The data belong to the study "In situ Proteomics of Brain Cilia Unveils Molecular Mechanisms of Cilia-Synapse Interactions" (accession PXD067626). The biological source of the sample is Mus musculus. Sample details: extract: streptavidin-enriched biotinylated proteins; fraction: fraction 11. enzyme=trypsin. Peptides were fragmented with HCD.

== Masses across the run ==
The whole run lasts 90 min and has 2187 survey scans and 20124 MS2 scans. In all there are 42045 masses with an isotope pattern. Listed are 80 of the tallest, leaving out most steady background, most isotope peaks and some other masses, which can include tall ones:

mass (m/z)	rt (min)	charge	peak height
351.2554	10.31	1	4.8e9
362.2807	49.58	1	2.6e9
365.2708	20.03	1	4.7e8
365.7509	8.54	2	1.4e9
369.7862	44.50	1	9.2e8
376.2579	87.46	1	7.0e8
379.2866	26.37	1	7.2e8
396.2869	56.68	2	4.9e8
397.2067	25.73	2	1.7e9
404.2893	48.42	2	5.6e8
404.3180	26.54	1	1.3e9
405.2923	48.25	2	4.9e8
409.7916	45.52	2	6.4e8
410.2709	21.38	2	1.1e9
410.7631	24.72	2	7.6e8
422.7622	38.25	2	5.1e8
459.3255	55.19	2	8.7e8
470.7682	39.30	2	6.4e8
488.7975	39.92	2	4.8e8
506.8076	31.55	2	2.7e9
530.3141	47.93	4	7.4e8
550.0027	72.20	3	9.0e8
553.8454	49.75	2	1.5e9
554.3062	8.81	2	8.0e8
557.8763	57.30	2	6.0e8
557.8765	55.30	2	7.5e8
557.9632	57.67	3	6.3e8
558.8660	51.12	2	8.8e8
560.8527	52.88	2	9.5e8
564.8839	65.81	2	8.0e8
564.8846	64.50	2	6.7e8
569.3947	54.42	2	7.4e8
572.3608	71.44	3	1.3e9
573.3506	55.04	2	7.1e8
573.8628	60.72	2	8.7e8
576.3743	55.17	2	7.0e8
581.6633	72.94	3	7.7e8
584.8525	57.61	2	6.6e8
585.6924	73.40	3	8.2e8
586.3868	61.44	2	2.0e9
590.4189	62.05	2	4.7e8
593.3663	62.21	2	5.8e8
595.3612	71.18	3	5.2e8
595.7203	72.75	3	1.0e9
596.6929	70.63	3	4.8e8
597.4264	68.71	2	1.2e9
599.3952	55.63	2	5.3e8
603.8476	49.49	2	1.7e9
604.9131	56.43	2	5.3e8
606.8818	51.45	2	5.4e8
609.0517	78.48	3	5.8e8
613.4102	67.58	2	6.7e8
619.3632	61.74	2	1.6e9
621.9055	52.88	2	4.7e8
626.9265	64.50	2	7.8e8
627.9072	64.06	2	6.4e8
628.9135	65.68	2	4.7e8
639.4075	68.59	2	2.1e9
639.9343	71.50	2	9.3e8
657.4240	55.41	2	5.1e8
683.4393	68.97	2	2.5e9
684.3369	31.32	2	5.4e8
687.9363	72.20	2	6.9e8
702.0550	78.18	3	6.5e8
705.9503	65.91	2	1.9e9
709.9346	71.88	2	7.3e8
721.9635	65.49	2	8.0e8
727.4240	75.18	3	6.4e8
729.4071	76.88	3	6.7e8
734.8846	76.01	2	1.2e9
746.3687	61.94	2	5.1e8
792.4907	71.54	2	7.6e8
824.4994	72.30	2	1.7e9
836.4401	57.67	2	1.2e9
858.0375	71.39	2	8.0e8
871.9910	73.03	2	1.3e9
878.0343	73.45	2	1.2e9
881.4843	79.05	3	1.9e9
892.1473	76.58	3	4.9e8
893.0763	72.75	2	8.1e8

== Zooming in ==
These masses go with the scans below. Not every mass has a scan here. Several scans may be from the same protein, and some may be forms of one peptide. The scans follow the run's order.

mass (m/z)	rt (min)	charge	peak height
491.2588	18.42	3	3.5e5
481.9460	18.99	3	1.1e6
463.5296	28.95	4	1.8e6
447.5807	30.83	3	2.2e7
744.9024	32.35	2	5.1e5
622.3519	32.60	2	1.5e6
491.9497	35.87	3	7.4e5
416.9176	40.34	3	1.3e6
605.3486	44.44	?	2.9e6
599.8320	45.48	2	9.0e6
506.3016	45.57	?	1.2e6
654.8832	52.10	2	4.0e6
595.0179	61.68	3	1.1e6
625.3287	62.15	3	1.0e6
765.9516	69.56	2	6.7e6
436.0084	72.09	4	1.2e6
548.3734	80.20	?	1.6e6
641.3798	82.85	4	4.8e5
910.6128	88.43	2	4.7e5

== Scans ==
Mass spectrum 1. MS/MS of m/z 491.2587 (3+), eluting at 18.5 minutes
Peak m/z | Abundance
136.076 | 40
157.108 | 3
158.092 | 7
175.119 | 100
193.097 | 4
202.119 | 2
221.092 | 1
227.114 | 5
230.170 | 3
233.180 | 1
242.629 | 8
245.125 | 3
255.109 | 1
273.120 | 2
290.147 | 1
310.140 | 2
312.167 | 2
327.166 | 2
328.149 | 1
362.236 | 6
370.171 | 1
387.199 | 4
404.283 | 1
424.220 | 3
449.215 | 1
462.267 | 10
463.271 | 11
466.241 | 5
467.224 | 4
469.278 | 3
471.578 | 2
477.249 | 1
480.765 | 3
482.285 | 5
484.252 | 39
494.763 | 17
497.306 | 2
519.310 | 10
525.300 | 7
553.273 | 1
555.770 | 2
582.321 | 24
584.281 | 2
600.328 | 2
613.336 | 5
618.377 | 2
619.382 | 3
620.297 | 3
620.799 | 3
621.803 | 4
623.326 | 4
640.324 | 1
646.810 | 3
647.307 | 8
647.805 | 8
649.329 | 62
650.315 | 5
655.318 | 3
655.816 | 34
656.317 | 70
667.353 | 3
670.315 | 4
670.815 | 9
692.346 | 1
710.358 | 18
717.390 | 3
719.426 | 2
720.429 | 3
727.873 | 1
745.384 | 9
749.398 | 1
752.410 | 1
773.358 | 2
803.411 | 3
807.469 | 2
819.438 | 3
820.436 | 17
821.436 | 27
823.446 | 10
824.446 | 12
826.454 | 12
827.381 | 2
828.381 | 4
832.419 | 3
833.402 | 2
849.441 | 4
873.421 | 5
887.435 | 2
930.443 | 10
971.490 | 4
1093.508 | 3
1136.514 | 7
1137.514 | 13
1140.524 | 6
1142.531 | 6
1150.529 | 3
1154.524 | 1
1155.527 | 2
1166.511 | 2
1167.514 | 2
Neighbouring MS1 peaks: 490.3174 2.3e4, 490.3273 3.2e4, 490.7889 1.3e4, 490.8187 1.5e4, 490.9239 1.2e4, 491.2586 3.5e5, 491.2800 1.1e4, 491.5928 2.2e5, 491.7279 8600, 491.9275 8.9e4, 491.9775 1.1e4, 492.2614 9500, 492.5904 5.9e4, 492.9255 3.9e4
Assignment: (tmtpro)-GYGYSRPPDR, probability 99%
Peak assignments: y1 at 175.119 | b9++ at 649.329 | imm(Y) at 136.076 | y4 at 484.252 | b3 at 582.321 | y6-NH3 at 710.358 | b6++ at 494.763 | y8-NH3 at 930.443 | b4 at 745.384 | y4++ at 242.629 | y1-NH3 at 158.092 | b2 at 525.300 | b1 at 362.236 | y4-H2O at 466.241 | y7-NH3 at 873.421 | y5-NH3 at 623.326 | y3 at 387.199 | y4-NH3 at 467.224 | int(YG-CO) at 193.097 | b6-NH3 at 971.490 | b5 at 832.419 | y9-NH3 at 1093.508 | y1-H2O at 157.108 | a4 at 717.390 | int(PPD) at 310.140 | y9++ at 555.770 | y5-NH3++ at 312.167 | a2 at 497.306 | y2-NH3 at 273.120 | int(YG) at 221.092 | y2 at 290.147 | b9-H2O++ at 640.324 | y3-NH3 at 370.171

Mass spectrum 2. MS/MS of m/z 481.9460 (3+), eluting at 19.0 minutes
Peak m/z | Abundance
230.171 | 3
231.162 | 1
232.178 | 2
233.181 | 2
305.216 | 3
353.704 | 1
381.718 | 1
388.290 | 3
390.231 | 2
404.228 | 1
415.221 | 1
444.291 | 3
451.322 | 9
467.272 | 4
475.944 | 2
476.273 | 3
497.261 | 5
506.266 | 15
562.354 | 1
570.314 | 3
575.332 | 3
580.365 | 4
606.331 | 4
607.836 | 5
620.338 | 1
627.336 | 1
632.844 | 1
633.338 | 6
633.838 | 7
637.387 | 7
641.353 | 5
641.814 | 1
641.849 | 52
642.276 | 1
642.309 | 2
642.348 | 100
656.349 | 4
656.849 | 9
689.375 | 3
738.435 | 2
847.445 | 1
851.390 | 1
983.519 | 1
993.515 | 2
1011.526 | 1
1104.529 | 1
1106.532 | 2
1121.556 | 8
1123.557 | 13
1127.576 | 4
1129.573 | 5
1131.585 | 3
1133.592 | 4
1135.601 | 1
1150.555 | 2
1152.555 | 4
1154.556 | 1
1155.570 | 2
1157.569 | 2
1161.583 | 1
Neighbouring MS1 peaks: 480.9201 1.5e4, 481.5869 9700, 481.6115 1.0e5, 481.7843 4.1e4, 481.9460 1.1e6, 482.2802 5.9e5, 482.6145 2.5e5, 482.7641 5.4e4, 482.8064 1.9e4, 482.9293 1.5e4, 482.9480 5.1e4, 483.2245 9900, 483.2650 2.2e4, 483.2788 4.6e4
Assignment: (tmtpro)-RMNTGEK(tmtpro), probability 90%
Peak assignments: y1 at 451.322 | y3 at 637.387 | b6++ at 497.261 | y2 at 580.365 | tag ion at 305.216 | b3-NH3 at 689.375 | prec-NH3+++ at 476.273 | b2-NH3 at 575.332 | y4 at 738.435 | b6 at 993.515 | prec-H2O+++ at 475.944 | b1++ at 231.162 | y6 at 983.519 | b5-NH3 at 847.445 | b3++ at 353.704 | y2-H2O at 562.354 | b4++ at 404.228

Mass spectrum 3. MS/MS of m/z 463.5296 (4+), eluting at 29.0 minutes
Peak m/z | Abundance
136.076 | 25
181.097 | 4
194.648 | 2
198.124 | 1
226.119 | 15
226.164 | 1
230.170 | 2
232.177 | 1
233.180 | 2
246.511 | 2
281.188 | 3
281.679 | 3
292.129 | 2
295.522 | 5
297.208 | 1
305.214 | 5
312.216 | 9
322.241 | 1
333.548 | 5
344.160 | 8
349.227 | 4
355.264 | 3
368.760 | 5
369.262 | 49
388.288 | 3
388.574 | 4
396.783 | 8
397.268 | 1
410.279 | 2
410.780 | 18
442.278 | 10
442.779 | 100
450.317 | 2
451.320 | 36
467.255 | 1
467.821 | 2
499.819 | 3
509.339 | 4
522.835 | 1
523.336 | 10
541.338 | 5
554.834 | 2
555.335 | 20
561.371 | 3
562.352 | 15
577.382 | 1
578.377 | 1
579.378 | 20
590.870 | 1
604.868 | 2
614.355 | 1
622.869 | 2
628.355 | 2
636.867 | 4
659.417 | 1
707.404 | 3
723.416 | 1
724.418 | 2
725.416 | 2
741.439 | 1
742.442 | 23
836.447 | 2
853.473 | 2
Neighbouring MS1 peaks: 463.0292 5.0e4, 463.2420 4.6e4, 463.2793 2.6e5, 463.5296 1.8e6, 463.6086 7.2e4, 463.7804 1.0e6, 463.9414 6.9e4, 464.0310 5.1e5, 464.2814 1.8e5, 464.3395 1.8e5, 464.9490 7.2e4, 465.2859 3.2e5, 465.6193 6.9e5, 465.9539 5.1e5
Assignment: (tmtpro)-K(tmtpro)M(ox)PQYQK(tmtpro), probability 98%
Peak assignments: b2++ at 442.779 | b1++ at 369.262 | y1 at 451.320 | imm(Y) at 136.076 | y3 at 742.442 | y2 at 579.378 | b4++ at 555.335 | int(PQ) at 226.119 | y2-NH3 at 562.352 | tag ion at 305.214 | b5++ at 636.867 | y2-H2O at 561.371 | y2-NH3++ at 281.679 | y3-NH3 at 725.416 | int(QY) at 292.129 | b5-NH3++ at 628.355 | y4-NH3 at 853.473 | int(PQ-CO) at 198.124 | y1++ at 226.164

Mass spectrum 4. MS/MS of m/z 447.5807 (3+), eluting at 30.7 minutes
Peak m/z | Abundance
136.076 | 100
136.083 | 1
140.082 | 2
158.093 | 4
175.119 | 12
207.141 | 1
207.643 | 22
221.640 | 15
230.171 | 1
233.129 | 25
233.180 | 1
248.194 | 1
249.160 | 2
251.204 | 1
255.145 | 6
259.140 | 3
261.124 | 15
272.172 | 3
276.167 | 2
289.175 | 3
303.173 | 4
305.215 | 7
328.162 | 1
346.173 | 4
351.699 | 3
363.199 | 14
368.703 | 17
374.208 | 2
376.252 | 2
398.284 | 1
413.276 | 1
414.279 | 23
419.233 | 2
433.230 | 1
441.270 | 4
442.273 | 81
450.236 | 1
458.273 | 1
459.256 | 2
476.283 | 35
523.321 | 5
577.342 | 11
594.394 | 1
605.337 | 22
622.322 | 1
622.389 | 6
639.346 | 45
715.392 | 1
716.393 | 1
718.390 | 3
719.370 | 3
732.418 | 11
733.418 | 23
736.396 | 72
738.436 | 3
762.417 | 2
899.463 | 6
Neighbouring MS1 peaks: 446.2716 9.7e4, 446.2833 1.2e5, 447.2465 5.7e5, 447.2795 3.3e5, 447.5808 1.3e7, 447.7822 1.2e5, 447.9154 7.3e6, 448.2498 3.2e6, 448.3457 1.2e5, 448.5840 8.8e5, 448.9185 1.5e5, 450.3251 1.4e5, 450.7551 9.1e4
Assignment: (tmtpro)-HYPYISTR, probability 99%
Peak assignments: imm(Y) at 136.076 | b1 at 442.273 | y6 at 736.396 | y5 at 639.346 | y4 at 476.283 | int(YP-CO) at 233.129 | a1 at 414.279 | b2 at 605.337 | y6++ at 368.703 | b1++ at 221.640 | int(YP) at 261.124 | y3 at 363.199 | y1 at 175.119 | a2 at 577.342 | tag ion at 305.215 | y7 at 899.463 | y1-NH3 at 158.093 | b2++ at 303.173 | y3-NH3 at 346.173 | y6-H2O at 718.390 | y6-NH3 at 719.370 | b3++ at 351.699 | y2-NH3 at 259.140 | int(PYI) at 374.208 | y2 at 276.167 | y4-NH3 at 459.256 | b4++ at 433.230 | y5-NH3 at 622.322 | y7++ at 450.236 | y4-H2O at 458.273

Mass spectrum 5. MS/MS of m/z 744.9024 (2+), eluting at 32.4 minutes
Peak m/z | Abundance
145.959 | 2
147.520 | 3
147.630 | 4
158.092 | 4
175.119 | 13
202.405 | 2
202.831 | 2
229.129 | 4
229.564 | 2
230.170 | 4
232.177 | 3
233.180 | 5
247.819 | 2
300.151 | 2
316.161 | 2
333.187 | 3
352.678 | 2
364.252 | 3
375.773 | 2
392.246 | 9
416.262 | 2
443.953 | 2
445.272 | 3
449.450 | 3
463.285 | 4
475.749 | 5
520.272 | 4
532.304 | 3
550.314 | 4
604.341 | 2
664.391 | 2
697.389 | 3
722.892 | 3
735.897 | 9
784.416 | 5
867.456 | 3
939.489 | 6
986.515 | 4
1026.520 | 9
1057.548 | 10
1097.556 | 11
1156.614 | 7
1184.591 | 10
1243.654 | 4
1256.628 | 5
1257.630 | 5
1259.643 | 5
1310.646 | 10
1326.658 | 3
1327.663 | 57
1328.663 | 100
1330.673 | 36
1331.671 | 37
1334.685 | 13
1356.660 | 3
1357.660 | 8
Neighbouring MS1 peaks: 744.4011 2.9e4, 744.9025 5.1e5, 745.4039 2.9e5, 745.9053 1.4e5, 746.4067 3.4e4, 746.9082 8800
Assignment: (tmtpro)-SASFSTTAVSAR, probability 99%
Peak assignments: y1 at 175.119 | y11 at 1097.556 | b8 at 1057.548 | y10 at 1026.520 | prec-H2O++ at 735.897 | b1 at 392.246 | b9 at 1156.614 | y9 at 939.489 | b5 at 784.416 | y1-NH3 at 158.092 | b7 at 986.515 | y2-NH3 at 229.129 | b2 at 463.285 | b3 at 550.314 | b10 at 1243.654 | b4 at 697.389 | b6-H2O at 867.456 | b3-H2O at 532.304 | a1 at 364.252 | b2-H2O at 445.272 | y3 at 333.187 | y6 at 604.341 | y3-NH3 at 316.161

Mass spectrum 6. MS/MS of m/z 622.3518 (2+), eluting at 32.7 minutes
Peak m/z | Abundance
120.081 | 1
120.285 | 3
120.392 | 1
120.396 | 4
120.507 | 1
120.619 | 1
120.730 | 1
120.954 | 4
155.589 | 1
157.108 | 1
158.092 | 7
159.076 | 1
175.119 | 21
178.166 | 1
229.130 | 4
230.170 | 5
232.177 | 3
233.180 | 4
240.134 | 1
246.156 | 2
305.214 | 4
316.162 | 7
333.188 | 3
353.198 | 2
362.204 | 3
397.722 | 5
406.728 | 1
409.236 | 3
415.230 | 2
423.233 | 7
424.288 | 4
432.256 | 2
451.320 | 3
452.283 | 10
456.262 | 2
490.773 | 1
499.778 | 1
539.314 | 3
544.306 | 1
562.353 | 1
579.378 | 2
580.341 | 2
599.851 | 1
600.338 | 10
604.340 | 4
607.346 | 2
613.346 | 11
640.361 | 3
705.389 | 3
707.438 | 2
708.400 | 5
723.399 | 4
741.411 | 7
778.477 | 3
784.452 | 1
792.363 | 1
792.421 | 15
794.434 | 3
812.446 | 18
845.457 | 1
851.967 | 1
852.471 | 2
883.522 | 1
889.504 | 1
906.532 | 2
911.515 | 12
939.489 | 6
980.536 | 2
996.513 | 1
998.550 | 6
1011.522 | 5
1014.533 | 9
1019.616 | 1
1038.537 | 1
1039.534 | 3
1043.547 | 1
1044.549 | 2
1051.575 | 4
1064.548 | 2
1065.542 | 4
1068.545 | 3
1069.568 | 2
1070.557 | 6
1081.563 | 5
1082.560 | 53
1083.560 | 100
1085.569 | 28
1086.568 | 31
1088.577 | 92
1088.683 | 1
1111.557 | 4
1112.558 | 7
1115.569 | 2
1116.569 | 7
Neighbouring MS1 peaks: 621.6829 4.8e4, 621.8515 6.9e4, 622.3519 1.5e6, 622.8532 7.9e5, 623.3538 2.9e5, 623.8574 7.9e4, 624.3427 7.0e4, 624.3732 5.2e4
Against scan 5, this peptide measures about 245.10 Da lighter. The peaks in common include that scan's y1, y3 and y6. Moved by the same mass: that scan's b4 to 452.283 (b1 here), b5 to 539.314 (b2 here), b7 to 741.411 (b4 here), b8 to 812.446 (b5 here), b9 to 911.515 (b6 here).
Assignment: (tmtpro)-FSTTAVSAR, probability 99%
Peak assignments: y1 at 175.119 | b5 at 812.446 | y8 at 792.421 | b6 at 911.515 | prec-H2O++ at 613.346 | b1 at 452.283 | b4 at 741.411 | y1-NH3 at 158.092 | y3-NH3 at 316.162 | b7 at 998.550 | b8-H2O at 1051.575 | tag ion at 305.214 | y6 at 604.340 | y2-NH3 at 229.130 | a1 at 424.288 | b4-H2O at 723.399 | y7 at 705.389 | y3 at 333.188 | b2 at 539.314 | b5-H2O at 794.434 | b3 at 640.361 | y7++ at 353.198 | y2 at 246.156 | b7-H2O at 980.536 | y4-NH3 at 415.230 | y4 at 432.256 | imm(F) at 120.081 | a5 at 784.452 | a6 at 883.522 | y1-H2O at 157.108

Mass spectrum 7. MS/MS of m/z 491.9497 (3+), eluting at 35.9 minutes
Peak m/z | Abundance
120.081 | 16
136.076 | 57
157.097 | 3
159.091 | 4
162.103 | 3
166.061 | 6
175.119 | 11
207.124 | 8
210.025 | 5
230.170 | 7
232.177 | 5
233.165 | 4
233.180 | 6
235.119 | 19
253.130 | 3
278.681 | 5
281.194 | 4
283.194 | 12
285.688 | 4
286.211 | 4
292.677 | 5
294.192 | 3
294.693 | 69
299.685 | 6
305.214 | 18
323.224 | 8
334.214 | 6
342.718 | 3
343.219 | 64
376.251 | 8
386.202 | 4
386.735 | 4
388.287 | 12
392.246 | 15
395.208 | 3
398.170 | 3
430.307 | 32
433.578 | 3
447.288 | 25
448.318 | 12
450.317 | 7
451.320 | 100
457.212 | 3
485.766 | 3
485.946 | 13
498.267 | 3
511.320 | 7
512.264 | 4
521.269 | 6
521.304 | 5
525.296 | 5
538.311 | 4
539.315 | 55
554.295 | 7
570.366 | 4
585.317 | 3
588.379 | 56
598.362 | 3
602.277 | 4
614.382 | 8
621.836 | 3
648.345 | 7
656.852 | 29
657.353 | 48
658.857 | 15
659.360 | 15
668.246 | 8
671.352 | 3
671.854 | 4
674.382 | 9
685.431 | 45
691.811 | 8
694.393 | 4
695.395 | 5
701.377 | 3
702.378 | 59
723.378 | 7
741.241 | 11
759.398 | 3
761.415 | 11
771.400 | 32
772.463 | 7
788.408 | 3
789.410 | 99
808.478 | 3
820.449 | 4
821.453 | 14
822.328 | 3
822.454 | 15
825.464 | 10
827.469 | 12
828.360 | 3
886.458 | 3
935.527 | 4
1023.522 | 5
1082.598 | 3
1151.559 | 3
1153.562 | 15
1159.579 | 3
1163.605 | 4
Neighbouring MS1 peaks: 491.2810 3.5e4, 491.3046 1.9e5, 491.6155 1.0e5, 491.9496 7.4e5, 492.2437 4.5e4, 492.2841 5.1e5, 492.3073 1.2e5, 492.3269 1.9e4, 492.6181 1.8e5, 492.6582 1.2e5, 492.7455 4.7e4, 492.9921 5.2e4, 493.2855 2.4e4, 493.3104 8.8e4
Assignment: (tmtpro)-SFYSPHK(tmtpro), probability 99%
Peak assignments: y1 at 451.320 | b4 at 789.410 | y2++ at 294.693 | y3++ at 343.219 | b3 at 702.378 | imm(Y) at 136.076 | y2 at 588.379 | b2 at 539.315 | y3 at 685.431 | b4-H2O at 771.400 | int(PH) at 235.119 | tag ion at 305.214 | imm(F) at 120.081 | b1 at 392.246 | prec-H2O+++ at 485.946 | a4 at 761.415 | a3 at 674.382 | int(PH-CO) at 207.124 | y4 at 772.463 | a2 at 511.320 | b2-H2O at 521.304 | b6 at 1023.522 | y4++ at 386.735 | y2-H2O at 570.366 | b6++ at 512.264 | y5 at 935.527 | b5 at 886.458 | int(FYS) at 398.170 | y6 at 1082.598

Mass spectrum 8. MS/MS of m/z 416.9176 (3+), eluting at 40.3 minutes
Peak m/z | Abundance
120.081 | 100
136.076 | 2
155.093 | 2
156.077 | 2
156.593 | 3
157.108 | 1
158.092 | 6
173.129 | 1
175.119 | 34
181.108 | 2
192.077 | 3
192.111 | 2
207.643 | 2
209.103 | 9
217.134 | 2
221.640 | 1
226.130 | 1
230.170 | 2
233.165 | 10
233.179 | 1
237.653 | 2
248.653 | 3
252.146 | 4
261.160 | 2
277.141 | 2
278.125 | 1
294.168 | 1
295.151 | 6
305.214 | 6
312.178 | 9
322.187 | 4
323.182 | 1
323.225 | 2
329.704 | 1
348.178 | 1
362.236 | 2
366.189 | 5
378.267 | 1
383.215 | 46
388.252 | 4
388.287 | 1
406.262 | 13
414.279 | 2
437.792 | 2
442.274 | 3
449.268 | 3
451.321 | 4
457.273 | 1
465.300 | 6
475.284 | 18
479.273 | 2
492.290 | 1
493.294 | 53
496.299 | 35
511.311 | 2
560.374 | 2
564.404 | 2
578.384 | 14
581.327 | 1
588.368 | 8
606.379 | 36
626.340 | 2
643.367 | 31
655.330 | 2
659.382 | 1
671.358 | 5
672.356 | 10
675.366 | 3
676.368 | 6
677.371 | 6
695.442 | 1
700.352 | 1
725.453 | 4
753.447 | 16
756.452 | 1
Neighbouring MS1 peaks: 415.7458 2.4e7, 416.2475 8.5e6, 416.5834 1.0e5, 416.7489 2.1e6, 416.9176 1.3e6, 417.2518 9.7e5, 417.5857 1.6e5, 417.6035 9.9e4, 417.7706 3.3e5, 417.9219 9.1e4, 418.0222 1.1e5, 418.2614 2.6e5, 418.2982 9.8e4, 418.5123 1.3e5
Assignment: (tmtpro)-TSIFIAHR, probability 99%
Peak assignments: imm(F) at 120.081 | b2 at 493.294 | y3 at 383.215 | b3 at 606.379 | y4 at 496.299 | y1 at 175.119 | y5 at 643.367 | b2-H2O at 475.284 | b4 at 753.447 | a3 at 578.384 | b1 at 406.262 | int(IF-CO) at 233.165 | y2 at 312.178 | int(AH) at 209.103 | b3-H2O at 588.368 | a2 at 465.300 | y1-NH3 at 158.092 | y2-NH3 at 295.151 | tag ion at 305.214 | y3-NH3 at 366.189 | y5++ at 322.187 | a4 at 725.453 | y2++ at 156.593 | y4++ at 248.653 | y4-NH3 at 479.273 | int(AH-CO) at 181.108 | y3++ at 192.111 | y5-NH3 at 626.340 | int(IF) at 261.160 | y1-H2O at 157.108 | a1 at 378.267 | y2-H2O at 294.168 | y6 at 756.452

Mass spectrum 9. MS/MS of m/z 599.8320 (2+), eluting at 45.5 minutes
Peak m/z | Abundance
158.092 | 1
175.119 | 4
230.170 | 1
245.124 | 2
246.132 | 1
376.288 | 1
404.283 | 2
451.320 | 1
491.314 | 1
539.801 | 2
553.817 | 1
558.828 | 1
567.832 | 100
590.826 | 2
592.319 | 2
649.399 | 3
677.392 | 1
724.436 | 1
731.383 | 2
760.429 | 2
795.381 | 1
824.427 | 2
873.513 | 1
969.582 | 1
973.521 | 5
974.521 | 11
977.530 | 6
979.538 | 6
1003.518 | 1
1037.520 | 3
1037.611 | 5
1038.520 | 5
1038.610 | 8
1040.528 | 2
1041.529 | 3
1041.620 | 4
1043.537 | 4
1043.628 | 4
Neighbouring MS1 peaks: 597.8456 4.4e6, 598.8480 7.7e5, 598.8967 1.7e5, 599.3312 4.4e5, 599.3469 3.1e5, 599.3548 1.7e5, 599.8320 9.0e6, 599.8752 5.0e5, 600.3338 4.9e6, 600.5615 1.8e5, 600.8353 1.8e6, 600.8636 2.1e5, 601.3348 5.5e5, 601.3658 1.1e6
Assignment: (tmtpro)-VSWM(ox)ISR, probability 90%
Peak assignments: prec-CH4SO++ at 567.832 | y1 at 175.119 | a3 at 649.399 | b4 at 824.427 | b4-CH4SO at 760.429 | b1 at 404.283 | y2-NH3 at 245.124 | prec-H2O++ at 590.826 | y6-CH4SO at 731.383 | b3 at 677.392 | b2 at 491.314 | y1-NH3 at 158.092 | a1 at 376.288 | b5-CH4SO at 873.513 | y6 at 795.381

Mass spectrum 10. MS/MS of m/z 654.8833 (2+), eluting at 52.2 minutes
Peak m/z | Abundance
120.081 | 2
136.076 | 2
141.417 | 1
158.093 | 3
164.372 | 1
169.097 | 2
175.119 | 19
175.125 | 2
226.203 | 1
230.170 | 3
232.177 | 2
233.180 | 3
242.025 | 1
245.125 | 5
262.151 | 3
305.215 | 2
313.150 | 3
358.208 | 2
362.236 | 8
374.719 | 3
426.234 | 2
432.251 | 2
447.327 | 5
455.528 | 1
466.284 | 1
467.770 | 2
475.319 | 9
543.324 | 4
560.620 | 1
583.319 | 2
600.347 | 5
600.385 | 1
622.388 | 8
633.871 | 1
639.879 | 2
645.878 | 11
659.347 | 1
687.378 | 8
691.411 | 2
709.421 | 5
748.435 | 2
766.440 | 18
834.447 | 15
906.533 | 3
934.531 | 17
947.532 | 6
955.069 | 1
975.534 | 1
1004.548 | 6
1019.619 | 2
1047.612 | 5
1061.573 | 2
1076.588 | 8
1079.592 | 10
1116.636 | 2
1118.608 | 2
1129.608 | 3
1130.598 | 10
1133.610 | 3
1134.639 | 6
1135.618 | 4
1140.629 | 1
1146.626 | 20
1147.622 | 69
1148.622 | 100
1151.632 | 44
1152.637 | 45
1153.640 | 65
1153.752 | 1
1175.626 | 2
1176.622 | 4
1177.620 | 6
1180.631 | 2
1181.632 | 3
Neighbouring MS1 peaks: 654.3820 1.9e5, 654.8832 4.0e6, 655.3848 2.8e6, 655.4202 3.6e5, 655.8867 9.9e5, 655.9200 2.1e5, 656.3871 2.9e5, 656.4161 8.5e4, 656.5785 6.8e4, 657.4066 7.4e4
Assignment: (tmtpro)-GIFSGPAISR, probability 99%
Peak assignments: y1 at 175.119 | b5 at 766.440 | b7 at 934.531 | y8 at 834.447 | prec-H2O++ at 645.878 | b2 at 475.319 | y7 at 687.378 | b1 at 362.236 | b3 at 622.388 | b9 at 1134.639 | y9 at 947.532 | b8 at 1047.612 | y6 at 600.347 | b4 at 709.421 | a2 at 447.327 | y2-NH3 at 245.125 | y5 at 543.324 | y1-NH3 at 158.093 | y2 at 262.151 | int(SGPA) at 313.150 | a7 at 906.533 | y3-NH3 at 358.208 | tag ion at 305.215 | y6-NH3 at 583.319 | a8 at 1019.619 | b5-H2O at 748.435 | imm(F) at 120.081 | b9-H2O at 1116.636 | b4-H2O at 691.411

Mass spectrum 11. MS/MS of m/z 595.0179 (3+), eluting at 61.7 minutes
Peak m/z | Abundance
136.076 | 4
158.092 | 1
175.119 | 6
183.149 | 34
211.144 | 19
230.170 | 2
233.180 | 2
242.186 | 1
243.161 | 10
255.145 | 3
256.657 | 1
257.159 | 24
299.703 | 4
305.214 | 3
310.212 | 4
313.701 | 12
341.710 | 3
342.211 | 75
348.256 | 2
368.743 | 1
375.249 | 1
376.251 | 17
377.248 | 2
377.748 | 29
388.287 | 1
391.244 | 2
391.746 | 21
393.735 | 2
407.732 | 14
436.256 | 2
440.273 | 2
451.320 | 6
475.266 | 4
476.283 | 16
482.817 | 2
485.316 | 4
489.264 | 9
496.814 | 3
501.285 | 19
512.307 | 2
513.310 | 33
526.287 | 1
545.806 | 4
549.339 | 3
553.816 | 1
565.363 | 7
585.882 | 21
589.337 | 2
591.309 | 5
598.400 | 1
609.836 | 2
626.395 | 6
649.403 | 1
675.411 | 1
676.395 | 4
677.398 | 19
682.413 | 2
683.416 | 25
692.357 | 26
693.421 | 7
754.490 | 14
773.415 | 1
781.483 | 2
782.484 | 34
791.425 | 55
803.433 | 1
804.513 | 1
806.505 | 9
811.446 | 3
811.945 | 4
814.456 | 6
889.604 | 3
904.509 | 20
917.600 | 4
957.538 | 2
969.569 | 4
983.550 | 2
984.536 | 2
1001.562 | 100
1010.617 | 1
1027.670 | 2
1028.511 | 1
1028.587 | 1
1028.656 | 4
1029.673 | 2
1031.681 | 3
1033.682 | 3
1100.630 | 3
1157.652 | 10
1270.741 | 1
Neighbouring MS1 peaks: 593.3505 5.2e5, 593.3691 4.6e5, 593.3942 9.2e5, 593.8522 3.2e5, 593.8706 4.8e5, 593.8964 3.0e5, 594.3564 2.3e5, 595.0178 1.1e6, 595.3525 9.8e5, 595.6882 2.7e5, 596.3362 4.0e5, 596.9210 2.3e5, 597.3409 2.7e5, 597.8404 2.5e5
Assignment: (tmtpro)-AHLGVPIVTDSTLR, probability 99%
Peak assignments: y9 at 1001.562 | b4++ at 342.211 | y7 at 791.425 | b5 at 782.484 | int(PI-CO) at 183.149 | b2 at 513.310 | y6 at 692.357 | b4 at 683.416 | b2++ at 257.159 | b5++ at 391.746 | y8 at 904.509 | y9++ at 501.285 | int(PI) at 211.144 | b1 at 376.251 | y4 at 476.283 | a5 at 754.490 | b3++ at 313.701 | y11 at 1157.652 | b3 at 626.395 | y1 at 175.119 | y5 at 591.309 | a2 at 485.316 | int(VPI) at 310.212 | y10 at 1100.630 | b7++ at 496.814 | tag ion at 305.214 | b6++ at 440.273 | prec-NH3+++ at 589.337 | y9-NH3 at 984.536 | a1 at 348.256 | y9-H2O at 983.550 | int(PIVTD) at 526.287 | y7-H2O at 773.415 | y12 at 1270.741 | y1-NH3 at 158.092 | a3 at 598.400

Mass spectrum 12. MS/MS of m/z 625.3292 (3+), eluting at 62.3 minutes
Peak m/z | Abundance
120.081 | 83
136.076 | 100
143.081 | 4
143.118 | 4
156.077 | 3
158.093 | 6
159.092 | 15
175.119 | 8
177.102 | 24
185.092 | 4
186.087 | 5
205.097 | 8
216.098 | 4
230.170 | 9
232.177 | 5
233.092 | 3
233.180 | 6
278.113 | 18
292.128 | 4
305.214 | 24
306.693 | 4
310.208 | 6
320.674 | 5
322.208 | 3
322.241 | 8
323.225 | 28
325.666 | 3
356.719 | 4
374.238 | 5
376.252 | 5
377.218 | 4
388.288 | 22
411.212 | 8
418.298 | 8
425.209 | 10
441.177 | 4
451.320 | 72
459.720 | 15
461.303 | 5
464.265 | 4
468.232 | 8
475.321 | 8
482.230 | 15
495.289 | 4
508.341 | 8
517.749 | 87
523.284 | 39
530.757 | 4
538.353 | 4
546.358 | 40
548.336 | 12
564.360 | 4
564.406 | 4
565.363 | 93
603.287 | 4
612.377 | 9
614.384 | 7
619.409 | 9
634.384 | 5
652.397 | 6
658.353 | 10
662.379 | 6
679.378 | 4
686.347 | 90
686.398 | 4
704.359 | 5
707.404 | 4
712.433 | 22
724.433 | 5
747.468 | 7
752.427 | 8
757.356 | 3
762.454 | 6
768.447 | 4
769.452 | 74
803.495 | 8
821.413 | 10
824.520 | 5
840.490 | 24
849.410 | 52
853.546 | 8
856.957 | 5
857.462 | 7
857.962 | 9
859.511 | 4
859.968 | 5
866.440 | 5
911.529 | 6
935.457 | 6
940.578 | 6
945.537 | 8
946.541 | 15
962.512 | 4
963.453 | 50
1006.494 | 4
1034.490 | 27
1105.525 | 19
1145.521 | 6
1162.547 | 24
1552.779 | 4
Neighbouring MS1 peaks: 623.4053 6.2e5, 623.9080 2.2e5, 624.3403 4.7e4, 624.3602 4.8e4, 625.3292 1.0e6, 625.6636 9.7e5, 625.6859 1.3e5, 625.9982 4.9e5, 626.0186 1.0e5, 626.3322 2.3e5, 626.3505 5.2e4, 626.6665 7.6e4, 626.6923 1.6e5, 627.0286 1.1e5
Assignment: (tmtpro)-W(diox)YYNAAGFNK(tmtpro), probability 90%
Peak assignments: imm(Y) at 136.076 | y2 at 565.363 | b2 at 686.347 | imm(F) at 120.081 | y4 at 769.452 | y1 at 451.320 | b3 at 849.410 | b4 at 963.453 | b1 at 523.284 | b5 at 1034.490 | int(GF-CO) at 177.102 | b7 at 1162.547 | y5 at 840.490 | tag ion at 305.214 | y3 at 712.433 | b6 at 1105.525 | int(YN) at 278.113 | imm(W) at 159.092 | y2-NH3 at 548.336 | a2 at 658.353 | a3 at 821.413 | y4-NH3 at 752.427 | int(GF) at 205.097 | b7-NH3 at 1145.521 | int(NA-CO) at 158.093 | a4 at 935.457 | y6 at 911.529 | int(NA) at 186.087 | a1 at 495.289 | int(AA) at 143.081 | a5 at 1006.494 | int(YYN) at 441.177 | y3++ at 356.719

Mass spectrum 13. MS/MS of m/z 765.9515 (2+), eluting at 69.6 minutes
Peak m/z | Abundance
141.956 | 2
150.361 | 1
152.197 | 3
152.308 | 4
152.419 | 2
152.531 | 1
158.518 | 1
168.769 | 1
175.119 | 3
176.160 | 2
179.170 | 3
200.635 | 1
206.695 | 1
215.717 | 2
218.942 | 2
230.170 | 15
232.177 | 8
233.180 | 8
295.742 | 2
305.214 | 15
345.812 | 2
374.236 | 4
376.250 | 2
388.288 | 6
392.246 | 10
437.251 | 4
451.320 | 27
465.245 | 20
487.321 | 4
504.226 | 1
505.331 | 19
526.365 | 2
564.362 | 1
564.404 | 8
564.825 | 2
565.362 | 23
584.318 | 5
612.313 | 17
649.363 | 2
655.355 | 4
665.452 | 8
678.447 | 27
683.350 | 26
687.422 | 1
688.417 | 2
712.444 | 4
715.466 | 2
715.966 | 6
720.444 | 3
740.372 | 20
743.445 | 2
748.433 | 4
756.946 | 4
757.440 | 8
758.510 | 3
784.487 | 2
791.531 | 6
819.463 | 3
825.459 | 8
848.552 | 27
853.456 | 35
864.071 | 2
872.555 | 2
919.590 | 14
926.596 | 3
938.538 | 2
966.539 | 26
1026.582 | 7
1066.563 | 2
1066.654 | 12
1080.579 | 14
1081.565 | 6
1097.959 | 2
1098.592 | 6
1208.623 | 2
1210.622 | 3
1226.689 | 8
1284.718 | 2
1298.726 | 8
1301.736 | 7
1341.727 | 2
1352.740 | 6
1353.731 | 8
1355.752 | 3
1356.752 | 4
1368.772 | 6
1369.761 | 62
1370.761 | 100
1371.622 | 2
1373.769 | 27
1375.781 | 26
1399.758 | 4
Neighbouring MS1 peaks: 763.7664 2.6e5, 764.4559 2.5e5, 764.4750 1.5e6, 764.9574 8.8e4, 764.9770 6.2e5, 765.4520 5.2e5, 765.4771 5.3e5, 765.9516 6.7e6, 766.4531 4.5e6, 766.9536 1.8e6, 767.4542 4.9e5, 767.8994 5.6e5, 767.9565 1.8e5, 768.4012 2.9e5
Assignment: (tmtpro)-C(cam)FAGLLNK(tmtpro), probability 99%
Peak assignments: b5 at 853.456 | y1 at 451.320 | y5 at 848.552 | y3 at 678.447 | b3 at 683.350 | b6 at 966.539 | y2 at 565.362 | b4 at 740.372 | b1 at 465.245 | b2 at 612.313 | tag ion at 305.214 | b7 at 1080.579 | y6 at 919.590 | y7 at 1066.654 | a5 at 825.459 | prec-NH3++ at 757.440 | y4 at 791.531 | a2 at 584.318 | a3 at 655.355 | prec-H2O++ at 756.946 | a1 at 437.251 | a6 at 938.538

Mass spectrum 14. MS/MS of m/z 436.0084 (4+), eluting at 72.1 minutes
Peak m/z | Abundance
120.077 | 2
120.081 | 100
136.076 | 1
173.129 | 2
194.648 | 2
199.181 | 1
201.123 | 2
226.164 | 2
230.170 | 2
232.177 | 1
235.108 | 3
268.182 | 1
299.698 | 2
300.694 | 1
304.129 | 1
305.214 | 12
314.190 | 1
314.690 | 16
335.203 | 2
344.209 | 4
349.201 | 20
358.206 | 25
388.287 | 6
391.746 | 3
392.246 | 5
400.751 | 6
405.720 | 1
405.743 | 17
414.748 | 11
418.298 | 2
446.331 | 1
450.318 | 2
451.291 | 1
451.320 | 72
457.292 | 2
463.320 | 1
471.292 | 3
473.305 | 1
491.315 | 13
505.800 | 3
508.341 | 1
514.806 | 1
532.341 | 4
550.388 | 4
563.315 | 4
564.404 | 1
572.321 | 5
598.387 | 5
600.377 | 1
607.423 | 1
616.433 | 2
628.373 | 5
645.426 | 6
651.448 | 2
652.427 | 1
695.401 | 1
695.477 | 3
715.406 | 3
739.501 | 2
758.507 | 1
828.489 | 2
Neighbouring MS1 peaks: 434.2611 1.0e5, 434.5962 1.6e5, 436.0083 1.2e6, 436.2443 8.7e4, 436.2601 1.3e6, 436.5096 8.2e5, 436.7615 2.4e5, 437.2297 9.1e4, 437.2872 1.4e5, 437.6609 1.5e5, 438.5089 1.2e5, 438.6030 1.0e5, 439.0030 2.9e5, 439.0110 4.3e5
Assignment: (tmtpro)-SVHSLISDFK(tmtpro), probability 99%
Peak assignments: imm(F) at 120.081 | y1 at 451.320 | b4++ at 358.206 | b4-H2O++ at 349.201 | b5-H2O++ at 405.743 | b3++ at 314.690 | b2 at 491.315 | tag ion at 305.214 | b5++ at 414.748 | b1 at 392.246 | b8++ at 572.321 | b3 at 628.373 | y2 at 598.387 | b8-H2O++ at 563.315 | b7-H2O++ at 505.800 | b4 at 715.406 | b6++ at 471.292 | int(SL) at 201.123 | int(SL-CO) at 173.129 | y1++ at 226.164 | y2++ at 299.698 | b5 at 828.489 | a3 at 600.377 | b2-H2O at 473.305 | a2 at 463.320 | b7++ at 514.806 | y3-H2O at 695.401

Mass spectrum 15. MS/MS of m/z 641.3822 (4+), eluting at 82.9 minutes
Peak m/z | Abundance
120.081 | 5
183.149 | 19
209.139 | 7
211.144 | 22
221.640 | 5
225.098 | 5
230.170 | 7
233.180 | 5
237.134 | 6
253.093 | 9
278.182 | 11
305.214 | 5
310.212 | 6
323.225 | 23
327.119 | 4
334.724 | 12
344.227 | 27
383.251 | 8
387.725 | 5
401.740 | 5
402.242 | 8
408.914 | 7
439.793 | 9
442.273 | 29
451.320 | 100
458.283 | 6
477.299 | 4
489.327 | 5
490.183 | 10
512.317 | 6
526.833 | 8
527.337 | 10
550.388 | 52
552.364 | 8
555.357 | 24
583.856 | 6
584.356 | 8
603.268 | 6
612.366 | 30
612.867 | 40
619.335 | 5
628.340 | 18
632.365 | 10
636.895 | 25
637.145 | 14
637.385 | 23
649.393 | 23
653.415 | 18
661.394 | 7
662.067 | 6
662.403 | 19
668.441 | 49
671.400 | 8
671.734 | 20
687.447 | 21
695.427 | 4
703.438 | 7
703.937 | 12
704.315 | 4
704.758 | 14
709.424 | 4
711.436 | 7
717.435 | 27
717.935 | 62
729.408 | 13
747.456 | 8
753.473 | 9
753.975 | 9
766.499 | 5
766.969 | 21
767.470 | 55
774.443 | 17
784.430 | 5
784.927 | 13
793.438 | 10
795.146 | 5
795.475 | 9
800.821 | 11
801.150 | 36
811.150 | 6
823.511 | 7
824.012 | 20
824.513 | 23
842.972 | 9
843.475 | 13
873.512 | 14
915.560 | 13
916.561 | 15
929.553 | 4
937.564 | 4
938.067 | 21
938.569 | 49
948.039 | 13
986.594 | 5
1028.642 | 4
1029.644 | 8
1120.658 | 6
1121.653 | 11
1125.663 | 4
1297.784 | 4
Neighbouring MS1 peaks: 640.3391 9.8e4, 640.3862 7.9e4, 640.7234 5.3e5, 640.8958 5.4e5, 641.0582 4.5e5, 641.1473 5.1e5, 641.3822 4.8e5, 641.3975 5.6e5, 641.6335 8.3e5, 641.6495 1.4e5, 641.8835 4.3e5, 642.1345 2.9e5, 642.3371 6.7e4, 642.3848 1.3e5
Assignment: (tmtpro)-HLLPLVQC(cam)PTLIVHGEK(tmtpro), probability 99%
Peak assignments: y1 at 451.320 | b3 at 668.441 | b1 at 442.273 | b2 at 555.357 | y3 at 637.385 | y9++ at 649.393 | y4 at 774.443 | y5 at 873.512 | y14++ at 948.039 | y12++ iso1 at 843.475 | y11-NH3++ at 784.927 | y10++ at 729.408 | b3++ at 334.724 | b2++ at 278.182 | y11++ at 793.438 | y14+++ at 632.365 | b5++ at 439.793 | y12++ at 842.972 | b4++ at 383.251 | int(PLV) at 310.212 | tag ion at 305.214 | y4++ at 387.725 | b1++ at 221.640 | y11-H2O++ at 784.430 | b6++ at 489.327 | y6 at 986.594 | y9 at 1297.784

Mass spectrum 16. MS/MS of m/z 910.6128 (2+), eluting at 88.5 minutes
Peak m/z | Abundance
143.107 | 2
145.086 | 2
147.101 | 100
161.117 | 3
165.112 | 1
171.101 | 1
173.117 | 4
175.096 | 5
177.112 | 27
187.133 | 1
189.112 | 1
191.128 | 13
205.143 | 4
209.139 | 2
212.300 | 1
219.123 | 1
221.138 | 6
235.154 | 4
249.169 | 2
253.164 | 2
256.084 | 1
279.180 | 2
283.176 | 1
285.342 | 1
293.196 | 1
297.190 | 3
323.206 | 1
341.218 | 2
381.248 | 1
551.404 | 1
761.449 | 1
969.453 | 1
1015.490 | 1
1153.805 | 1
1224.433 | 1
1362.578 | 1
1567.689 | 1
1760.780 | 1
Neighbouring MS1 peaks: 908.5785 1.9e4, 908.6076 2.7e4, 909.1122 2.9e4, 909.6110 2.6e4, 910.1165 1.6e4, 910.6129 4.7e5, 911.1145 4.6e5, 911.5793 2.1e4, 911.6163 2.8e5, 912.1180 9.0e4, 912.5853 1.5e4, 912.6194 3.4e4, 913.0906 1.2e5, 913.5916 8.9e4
Assignment: no reliable match

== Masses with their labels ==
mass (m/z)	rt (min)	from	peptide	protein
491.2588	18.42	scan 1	(tmtpro)-GYGYSRPPDR	Bphl
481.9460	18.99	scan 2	(tmtpro)-RMNTGEK(tmtpro)	Stxbp1
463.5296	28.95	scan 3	(tmtpro)-K(tmtpro)M(ox)PQYQK(tmtpro)	Stxbp1 (or a close relative)
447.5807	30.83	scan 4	(tmtpro)-HYPYISTR	Stxbp1
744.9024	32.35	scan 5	(tmtpro)-SASFSTTAVSAR	Stxbp1
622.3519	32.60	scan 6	(tmtpro)-FSTTAVSAR	Stxbp1
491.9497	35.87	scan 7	(tmtpro)-SFYSPHK(tmtpro)	Stxbp1
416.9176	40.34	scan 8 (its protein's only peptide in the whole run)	(tmtpro)-TSIFIAHR	Abcb7 (rests on one peptide)
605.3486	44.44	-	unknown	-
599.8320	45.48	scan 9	(tmtpro)-VSWM(ox)ISR	Reep3
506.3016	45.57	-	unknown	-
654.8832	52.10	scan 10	(tmtpro)-GIFSGPAISR	Prps1 (or a close relative)
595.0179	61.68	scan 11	(tmtpro)-AHLGVPIVTDSTLR	Stxbp1
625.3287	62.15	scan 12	(tmtpro)-W(diox)YYNAAGFNK(tmtpro)	Uqcrb
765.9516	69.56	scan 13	(tmtpro)-C(cam)FAGLLNK(tmtpro)	Mms19
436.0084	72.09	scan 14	(tmtpro)-SVHSLISDFK(tmtpro)	Stxbp1
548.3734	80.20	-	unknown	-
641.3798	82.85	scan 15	(tmtpro)-HLLPLVQC(cam)PTLIVHGEK(tmtpro)	Bphl
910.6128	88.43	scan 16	unknown	-

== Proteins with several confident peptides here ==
- Scans 1 and 15: 2 peptides of Serine hydrolase BPHL (Bphl, Q8R164). These scans cover residues 98-107 and 227-243 of its 291 residues.
- Scans 2, 3, 4, 5, 6, 7, 11 and 14: 8 peptides of Syntaxin-binding protein 1 (Stxbp1, O08599). These scans cover residues 83-92, 155-161, 315-321, 333-339, 444-457, 498-505 and 507-518 of its 594 residues. 1 of the peptides could also come from a close relative.